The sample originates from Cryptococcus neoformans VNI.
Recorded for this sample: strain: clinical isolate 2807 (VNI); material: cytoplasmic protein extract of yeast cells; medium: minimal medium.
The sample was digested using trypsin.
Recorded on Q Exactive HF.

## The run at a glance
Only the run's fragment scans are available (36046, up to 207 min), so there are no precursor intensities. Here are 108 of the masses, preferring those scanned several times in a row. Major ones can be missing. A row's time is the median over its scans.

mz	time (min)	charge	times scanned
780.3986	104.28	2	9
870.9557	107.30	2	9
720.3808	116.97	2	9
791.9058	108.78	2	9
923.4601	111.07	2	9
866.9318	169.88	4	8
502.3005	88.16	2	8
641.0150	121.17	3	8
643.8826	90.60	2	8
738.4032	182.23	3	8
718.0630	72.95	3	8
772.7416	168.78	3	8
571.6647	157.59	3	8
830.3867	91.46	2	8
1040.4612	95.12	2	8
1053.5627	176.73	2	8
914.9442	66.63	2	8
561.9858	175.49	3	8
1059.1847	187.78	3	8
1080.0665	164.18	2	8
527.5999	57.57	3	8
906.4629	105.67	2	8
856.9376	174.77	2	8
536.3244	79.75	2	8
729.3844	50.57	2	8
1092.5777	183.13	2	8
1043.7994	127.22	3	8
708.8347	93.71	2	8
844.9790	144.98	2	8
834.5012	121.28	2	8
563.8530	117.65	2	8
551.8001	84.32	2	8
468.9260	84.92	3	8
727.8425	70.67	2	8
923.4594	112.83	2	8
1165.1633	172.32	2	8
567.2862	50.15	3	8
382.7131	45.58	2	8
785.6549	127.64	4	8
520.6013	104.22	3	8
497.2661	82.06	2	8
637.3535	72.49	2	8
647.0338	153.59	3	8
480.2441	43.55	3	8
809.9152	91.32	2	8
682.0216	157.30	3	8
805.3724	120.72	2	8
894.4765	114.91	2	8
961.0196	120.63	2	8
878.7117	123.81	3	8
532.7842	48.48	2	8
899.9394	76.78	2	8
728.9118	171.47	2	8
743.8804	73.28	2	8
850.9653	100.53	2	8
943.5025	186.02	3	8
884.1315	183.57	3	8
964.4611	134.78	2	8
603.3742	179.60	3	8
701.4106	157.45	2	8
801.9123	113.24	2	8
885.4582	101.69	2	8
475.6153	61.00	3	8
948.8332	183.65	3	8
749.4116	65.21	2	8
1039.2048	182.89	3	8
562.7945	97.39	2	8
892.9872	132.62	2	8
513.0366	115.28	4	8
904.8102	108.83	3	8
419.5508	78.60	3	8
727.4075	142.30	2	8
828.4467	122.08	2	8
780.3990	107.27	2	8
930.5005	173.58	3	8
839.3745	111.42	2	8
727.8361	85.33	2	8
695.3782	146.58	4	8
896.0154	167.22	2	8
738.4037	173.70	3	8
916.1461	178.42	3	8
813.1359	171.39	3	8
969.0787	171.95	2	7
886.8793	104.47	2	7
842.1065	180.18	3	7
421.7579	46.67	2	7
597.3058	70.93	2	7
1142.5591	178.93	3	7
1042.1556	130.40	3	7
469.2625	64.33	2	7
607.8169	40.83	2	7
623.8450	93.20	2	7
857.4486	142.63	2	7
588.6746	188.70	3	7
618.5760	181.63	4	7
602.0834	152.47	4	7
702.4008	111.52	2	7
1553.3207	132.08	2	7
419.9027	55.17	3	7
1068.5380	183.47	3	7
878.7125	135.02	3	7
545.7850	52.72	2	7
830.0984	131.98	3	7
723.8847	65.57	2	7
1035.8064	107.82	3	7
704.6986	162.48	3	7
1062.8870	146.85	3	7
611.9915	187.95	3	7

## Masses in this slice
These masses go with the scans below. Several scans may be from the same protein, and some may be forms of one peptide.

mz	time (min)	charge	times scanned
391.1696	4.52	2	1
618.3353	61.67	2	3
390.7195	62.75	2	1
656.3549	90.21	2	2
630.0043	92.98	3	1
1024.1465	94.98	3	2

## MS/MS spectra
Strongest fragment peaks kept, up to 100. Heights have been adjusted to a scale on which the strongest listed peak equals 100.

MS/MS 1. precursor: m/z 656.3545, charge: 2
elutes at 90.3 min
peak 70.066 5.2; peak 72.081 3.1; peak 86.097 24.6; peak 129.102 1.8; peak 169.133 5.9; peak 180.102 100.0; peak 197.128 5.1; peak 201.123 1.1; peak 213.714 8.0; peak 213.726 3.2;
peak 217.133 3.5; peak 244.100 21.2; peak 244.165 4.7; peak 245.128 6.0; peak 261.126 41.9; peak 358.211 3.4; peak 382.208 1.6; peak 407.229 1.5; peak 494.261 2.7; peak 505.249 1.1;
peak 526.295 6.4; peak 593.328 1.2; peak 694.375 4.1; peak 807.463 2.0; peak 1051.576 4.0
Identified fragments: 244.165 y2 +PK, 407.229 y3 +Y, 494.261 y4 +S, 593.328 y5 +V, 694.375 y6 +T, 807.463 y7 +I, 1051.576 y9 +PF, 526.295 y9^2, 261.126 b2 +LM[Oxidation], 505.249 b4 +PF, 129.102 y1-H2O, 197.128 b2-CH4SO, 358.211 int. PFI, 70.066 imm(P), 72.081 imm(V), 86.097 imm(L/I)
Proposed sequence: LM[Oxidation]PFITVSYPK
Posterior probability: 99%
Runners-up: -
From: Inhibitor I9 domain-containing protein (CNAG_03114, J9VQ02)

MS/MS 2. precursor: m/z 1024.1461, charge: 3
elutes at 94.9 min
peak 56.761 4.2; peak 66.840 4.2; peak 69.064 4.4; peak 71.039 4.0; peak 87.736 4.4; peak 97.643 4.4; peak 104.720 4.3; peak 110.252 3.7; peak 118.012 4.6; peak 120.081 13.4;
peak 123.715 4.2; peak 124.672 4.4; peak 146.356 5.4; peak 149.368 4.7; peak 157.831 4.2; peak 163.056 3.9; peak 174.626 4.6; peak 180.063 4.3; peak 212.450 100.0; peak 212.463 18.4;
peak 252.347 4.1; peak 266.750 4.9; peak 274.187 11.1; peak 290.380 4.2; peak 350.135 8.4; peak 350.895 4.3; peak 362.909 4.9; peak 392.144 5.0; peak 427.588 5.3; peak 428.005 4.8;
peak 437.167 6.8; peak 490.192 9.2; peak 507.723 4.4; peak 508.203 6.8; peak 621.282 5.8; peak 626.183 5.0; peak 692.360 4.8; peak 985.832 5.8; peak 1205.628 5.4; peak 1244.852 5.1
Identified fragments: 274.187 y2 +VR, 350.135 b3 +SDF, 437.167 b4 +S, 508.203 b5 +A, 621.282 b6 +L, 490.192 b5-H2O, 120.081 imm(F)
Proposed sequence: SDFSALENQFGGGSHNVINHLEADQEVR
Posterior probability: 60%
Runners-up: -
From: Inhibitor I9 domain-containing protein (CNAG_03114, J9VQ02), if the peptide is right

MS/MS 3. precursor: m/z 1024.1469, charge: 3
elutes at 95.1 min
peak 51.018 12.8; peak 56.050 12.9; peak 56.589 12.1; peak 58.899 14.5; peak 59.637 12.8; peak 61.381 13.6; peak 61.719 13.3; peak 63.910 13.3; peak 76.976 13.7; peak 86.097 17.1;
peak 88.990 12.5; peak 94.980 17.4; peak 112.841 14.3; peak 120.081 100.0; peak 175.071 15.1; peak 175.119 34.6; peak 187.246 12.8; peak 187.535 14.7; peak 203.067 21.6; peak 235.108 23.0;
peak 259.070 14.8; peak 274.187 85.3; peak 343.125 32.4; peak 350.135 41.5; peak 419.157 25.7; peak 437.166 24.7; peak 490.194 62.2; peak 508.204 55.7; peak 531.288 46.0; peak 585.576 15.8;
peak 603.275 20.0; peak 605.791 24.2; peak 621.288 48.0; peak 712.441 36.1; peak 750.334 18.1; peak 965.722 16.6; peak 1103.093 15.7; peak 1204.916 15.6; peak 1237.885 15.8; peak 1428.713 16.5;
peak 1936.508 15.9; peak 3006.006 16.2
Identified fragments: 175.119 y1 +R, 274.187 y2 +V, 531.288 y4 +QE, 605.791 y10^2, 203.067 b2 +SD, 350.135 b3 +F, 437.166 b4 +S, 508.204 b5 +A, 621.288 b6 +L, 750.334 b7 +E, 419.157 b4-H2O, 490.194 b5-H2O, 603.275 b6-H2O, 175.071 a2, 235.108 int. FS, 86.097 imm(L/I), 120.081 imm(F)
Proposed sequence: SDFSALENQFGGGSHNVINHLEADQEVR
Posterior probability: 90%
Runners-up: -
From: Inhibitor I9 domain-containing protein (CNAG_03114, J9VQ02)

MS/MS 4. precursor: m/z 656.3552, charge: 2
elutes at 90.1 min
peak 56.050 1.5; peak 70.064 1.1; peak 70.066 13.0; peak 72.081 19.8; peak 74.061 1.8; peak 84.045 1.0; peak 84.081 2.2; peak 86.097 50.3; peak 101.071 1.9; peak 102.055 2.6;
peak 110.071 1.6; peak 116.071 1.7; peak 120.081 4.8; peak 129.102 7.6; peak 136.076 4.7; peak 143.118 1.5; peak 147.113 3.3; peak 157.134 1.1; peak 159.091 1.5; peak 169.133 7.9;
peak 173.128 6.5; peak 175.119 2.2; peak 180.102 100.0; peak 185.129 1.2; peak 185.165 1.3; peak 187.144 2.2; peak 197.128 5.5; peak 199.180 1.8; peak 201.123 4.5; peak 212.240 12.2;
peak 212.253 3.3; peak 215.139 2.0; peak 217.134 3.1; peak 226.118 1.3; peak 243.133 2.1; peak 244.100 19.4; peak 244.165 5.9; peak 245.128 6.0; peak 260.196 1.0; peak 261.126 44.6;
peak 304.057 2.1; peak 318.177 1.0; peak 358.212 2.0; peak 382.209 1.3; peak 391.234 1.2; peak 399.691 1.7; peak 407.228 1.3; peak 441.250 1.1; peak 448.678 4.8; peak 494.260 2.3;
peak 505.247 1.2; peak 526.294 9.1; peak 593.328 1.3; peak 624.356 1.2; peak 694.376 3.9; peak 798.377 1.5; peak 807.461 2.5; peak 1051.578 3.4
Same precursor as scan 1 and at about the same time. The peaks in common include scan 1's y2, y3, y4, y5, y6, y7, y9 and y9^2.
Identified fragments: 147.113 y1 +K, 244.165 y2 +P, 407.228 y3 +Y, 494.260 y4 +S, 593.328 y5 +V, 694.376 y6 +T, 807.461 y7 +I, 1051.578 y9 +PF, 526.294 y9^2, 261.126 b2 +LM[Oxidation], 505.247 b4 +PF, 129.102 y1-H2O, 197.128 b2-CH4SO, 441.250 b4-CH4SO, 624.356 precursor-CH4SO^2, 173.128 int. TV-CO, 187.144 int. IT-CO, 201.123 int. TV, 215.139 int. IT, 217.134 int. PF-CO, 245.128 int. PF, 358.212 int. PFI, 70.066 imm(P), 72.081 imm(V), 74.061 imm(T), 84.081 imm(K-NH3), 86.097 imm(L/I), 120.081 imm(F), 136.076 imm(Y)
Proposed sequence: LM[Oxidation]PFITVSYPK
Posterior probability: 99%
Runners-up: -
From: Inhibitor I9 domain-containing protein (CNAG_03114, J9VQ02)

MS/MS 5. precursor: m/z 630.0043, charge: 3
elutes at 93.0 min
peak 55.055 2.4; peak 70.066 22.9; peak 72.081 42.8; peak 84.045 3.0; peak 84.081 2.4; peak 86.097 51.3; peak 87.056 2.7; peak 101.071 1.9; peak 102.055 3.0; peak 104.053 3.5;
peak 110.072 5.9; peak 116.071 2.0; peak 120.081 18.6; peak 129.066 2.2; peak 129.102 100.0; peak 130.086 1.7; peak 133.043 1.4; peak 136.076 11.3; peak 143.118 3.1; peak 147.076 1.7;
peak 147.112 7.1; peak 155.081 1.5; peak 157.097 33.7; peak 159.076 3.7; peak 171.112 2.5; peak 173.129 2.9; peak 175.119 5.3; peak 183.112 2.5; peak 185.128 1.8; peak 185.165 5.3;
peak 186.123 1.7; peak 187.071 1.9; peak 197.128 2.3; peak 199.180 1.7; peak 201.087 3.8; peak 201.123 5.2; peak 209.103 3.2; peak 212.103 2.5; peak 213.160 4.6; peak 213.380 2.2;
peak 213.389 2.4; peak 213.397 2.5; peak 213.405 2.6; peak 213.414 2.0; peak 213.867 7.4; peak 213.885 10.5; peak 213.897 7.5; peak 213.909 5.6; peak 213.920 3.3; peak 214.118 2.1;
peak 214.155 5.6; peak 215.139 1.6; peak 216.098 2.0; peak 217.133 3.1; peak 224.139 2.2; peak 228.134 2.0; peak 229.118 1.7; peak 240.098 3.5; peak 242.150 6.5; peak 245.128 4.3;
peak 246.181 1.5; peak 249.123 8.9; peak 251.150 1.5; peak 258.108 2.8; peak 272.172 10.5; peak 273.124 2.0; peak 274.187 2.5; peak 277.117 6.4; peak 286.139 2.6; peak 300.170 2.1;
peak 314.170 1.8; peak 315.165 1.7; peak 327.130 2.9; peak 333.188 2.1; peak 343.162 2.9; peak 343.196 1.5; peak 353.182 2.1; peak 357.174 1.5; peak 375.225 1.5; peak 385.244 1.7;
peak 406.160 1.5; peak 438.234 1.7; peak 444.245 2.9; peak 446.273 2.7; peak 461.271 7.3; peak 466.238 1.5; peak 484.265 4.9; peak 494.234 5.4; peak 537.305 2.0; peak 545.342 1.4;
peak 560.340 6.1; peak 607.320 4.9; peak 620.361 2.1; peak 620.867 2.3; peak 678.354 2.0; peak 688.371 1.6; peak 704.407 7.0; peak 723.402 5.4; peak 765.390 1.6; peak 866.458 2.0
Identified fragments: -
Proposed sequence: no peptide assigned

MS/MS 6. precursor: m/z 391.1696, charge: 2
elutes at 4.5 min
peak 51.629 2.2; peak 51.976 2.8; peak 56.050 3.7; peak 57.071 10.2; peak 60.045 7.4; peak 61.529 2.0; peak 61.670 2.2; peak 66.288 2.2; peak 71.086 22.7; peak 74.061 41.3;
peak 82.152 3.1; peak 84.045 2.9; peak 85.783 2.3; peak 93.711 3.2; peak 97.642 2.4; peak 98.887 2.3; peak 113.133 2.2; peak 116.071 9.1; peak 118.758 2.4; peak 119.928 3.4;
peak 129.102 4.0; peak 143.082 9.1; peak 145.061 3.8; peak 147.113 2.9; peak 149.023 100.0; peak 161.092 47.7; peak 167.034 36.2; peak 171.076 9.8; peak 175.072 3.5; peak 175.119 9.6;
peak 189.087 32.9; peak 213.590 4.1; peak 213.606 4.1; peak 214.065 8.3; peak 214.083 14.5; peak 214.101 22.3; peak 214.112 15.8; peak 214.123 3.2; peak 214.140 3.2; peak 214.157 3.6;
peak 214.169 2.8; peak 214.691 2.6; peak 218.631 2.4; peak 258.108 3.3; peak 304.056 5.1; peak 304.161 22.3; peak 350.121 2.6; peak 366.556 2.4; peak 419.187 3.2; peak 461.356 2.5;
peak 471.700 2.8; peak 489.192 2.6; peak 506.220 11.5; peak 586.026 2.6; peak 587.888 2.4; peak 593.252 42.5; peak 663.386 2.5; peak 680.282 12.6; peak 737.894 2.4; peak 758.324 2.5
Identified fragments: 175.119 y1 +R, 304.161 y2 +E, 419.187 y3 +D, 506.220 y4 +S, 593.252 y5 +S, 680.282 y6 +S, 189.087 b2 +TS, 489.192 y4-NH3, 171.076 b2-H2O, 258.108 b3-H2O, 74.061 a1, 161.092 a2, 60.045 imm(S), 84.045 imm(E-H2O)
Proposed sequence: TSSSDER
Posterior probability: 99%
Runners-up: -
From: Inhibitor I9 domain-containing protein (CNAG_03114, J9VQ02)

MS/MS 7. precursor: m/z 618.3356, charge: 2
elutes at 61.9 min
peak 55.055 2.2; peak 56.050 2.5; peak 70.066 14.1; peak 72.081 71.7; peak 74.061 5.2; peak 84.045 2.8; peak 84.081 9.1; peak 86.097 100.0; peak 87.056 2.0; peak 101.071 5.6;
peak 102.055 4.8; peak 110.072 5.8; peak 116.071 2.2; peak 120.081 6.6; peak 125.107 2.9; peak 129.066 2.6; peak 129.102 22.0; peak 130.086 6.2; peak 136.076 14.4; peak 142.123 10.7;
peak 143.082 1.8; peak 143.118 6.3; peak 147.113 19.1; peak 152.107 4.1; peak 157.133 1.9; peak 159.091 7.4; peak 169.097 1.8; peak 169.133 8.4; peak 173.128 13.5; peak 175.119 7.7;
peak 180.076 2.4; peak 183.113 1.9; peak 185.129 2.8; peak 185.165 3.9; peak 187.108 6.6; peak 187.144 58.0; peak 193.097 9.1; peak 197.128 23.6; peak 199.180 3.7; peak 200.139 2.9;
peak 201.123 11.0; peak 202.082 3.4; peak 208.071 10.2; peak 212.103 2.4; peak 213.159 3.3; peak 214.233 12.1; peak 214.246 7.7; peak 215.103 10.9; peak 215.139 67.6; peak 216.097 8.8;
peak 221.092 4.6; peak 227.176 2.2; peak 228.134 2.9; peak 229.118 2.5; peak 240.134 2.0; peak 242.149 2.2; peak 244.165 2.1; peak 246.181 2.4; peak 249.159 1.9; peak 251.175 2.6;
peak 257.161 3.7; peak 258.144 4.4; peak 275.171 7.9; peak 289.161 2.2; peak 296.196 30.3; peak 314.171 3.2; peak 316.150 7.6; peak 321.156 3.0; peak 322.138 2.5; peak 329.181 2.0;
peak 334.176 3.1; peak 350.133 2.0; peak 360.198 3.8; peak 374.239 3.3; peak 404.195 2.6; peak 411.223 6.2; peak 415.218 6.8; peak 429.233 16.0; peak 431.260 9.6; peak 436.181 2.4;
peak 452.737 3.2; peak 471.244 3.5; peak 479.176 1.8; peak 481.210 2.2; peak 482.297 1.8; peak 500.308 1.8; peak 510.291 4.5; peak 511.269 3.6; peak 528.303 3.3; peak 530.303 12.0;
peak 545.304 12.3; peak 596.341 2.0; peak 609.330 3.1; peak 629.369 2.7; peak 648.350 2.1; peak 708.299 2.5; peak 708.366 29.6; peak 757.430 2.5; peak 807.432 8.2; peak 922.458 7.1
Identified fragments: 147.113 y1 +K, 275.171 y2 +Q, 708.366 y6, 807.432 y7 +V, 922.458 y8 +D, 201.123 b2 +TV, 429.233 b4 +LD, 528.303 b5 +V, 129.102 y1-H2O, 130.086 y1-NH3, 257.161 y2-H2O, 258.144 y2-NH3, 183.113 b2-H2O, 296.196 b3-H2O, 411.223 b4-H2O, 510.291 b5-H2O, 74.061 a1, 173.128 a2, 500.308 a5, 609.330 precursor-H2O^2, 185.165 int. VL-CO, 187.108 int. DV-CO, 213.159 int. VL, 215.103 int. DV, 229.118 int. LD, 72.081 imm(V), 84.045 imm(Q-NH3), 84.081 imm(K-NH3), 86.097 imm(L/I), 87.056 imm(N), 101.071 imm(Q), 120.081 imm(F)
Proposed sequence: TVLDVFNATQK
Posterior probability: 99%
Runners-up: -
From: Pumilio domain-containing protein (CNAG_03675, J9VN98)

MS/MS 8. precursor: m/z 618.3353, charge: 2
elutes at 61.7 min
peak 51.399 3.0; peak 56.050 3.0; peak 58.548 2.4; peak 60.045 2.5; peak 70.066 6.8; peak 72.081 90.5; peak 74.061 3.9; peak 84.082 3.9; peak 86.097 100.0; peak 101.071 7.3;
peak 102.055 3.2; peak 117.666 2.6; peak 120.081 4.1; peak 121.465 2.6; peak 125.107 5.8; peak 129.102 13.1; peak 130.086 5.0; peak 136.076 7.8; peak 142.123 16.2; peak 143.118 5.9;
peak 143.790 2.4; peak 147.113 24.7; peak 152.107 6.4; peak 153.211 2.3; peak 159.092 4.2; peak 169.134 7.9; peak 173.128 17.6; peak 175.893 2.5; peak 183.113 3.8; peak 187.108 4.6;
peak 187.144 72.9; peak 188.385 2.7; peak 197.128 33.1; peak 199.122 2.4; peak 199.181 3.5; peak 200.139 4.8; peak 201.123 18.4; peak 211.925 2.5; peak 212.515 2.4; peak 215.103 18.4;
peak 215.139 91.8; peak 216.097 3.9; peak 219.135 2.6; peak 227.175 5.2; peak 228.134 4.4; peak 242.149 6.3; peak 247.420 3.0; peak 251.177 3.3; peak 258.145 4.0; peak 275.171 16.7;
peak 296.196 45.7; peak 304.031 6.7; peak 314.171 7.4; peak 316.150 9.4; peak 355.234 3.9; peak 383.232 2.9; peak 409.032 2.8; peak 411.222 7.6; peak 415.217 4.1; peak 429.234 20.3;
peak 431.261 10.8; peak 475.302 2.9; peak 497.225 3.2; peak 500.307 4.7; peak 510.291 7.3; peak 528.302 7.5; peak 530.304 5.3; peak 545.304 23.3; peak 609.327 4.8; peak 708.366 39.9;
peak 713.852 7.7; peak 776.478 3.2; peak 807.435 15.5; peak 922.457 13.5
Same precursor as scan 7 and at about the same time. Recurring here: that scan's b2, b4, b5, y1, y2, y6, y7 and y8.
Identified fragments: 147.113 y1 +K, 275.171 y2 +Q, 708.366 y6, 807.435 y7 +V, 922.457 y8 +D, 201.123 b2 +TV, 429.234 b4 +LD, 528.302 b5 +V, 129.102 y1-H2O, 130.086 y1-NH3, 258.145 y2-NH3, 183.113 b2-H2O, 296.196 b3-H2O, 411.222 b4-H2O, 510.291 b5-H2O, 74.061 a1, 173.128 a2, 500.307 a5, 609.327 precursor-H2O^2, 187.108 int. DV-CO, 215.103 int. DV, 72.081 imm(V), 84.082 imm(K-NH3), 86.097 imm(L/I), 101.071 imm(Q), 120.081 imm(F)
Proposed sequence: TVLDVFNATQK
Posterior probability: 99%
Runners-up: -
From: Pumilio domain-containing protein (CNAG_03675, J9VN98)

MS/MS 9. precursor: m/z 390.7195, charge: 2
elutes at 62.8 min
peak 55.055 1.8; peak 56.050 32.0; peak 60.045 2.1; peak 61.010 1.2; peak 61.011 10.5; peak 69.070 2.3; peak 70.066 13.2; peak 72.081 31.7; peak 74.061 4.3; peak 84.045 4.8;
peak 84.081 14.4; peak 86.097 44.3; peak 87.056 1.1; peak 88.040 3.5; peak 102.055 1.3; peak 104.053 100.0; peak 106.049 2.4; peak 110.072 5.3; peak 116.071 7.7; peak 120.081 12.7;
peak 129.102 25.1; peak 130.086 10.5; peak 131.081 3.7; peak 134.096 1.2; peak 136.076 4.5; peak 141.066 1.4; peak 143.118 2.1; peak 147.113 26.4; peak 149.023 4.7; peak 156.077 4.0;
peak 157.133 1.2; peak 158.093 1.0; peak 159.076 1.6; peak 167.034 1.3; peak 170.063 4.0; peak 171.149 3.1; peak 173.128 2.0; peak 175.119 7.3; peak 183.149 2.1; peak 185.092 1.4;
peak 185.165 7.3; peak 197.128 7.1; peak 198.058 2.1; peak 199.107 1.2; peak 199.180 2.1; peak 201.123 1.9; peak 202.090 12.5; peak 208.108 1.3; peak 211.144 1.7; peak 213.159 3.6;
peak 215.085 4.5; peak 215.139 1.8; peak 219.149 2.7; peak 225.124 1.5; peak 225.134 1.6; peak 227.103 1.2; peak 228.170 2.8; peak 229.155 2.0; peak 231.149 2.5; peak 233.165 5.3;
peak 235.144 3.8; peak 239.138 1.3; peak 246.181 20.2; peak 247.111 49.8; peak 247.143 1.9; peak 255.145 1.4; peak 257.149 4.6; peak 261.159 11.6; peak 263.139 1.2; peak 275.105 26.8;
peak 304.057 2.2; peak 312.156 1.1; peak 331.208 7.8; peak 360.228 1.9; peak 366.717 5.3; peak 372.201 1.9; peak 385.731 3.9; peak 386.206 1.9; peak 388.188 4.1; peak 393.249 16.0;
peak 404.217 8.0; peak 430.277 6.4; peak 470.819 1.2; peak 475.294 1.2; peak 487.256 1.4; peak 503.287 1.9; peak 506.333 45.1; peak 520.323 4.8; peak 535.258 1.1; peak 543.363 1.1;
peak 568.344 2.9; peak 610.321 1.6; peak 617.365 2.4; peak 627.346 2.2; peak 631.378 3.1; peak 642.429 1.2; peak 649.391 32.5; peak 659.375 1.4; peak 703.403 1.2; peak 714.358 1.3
Identified fragments: -
Proposed sequence: unassigned

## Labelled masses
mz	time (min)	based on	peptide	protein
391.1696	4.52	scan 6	TSSSDER	Inhibitor I9 domain-containing protein (J9VQ02)
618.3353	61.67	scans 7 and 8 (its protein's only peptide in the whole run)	TVLDVFNATQK	Pumilio domain-containing protein (J9VN98) (rests on one peptide)
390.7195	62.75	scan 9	unlabelled	-
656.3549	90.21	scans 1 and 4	LM[Oxidation]PFITVSYPK	Inhibitor I9 domain-containing protein (J9VQ02)
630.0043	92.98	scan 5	unlabelled	-
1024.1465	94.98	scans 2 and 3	SDFSALENQFGGGSHNVINHLEADQEVR	Inhibitor I9 domain-containing protein (J9VQ02)

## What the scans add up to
- Scans 1, 3, 4 and 6: 3 peptides of Inhibitor I9 domain-containing protein (CNAG_03114, J9VQ02). These scans cover residues 49-55 and 79-117 of its 119 residues. Scan 2 may belong here too.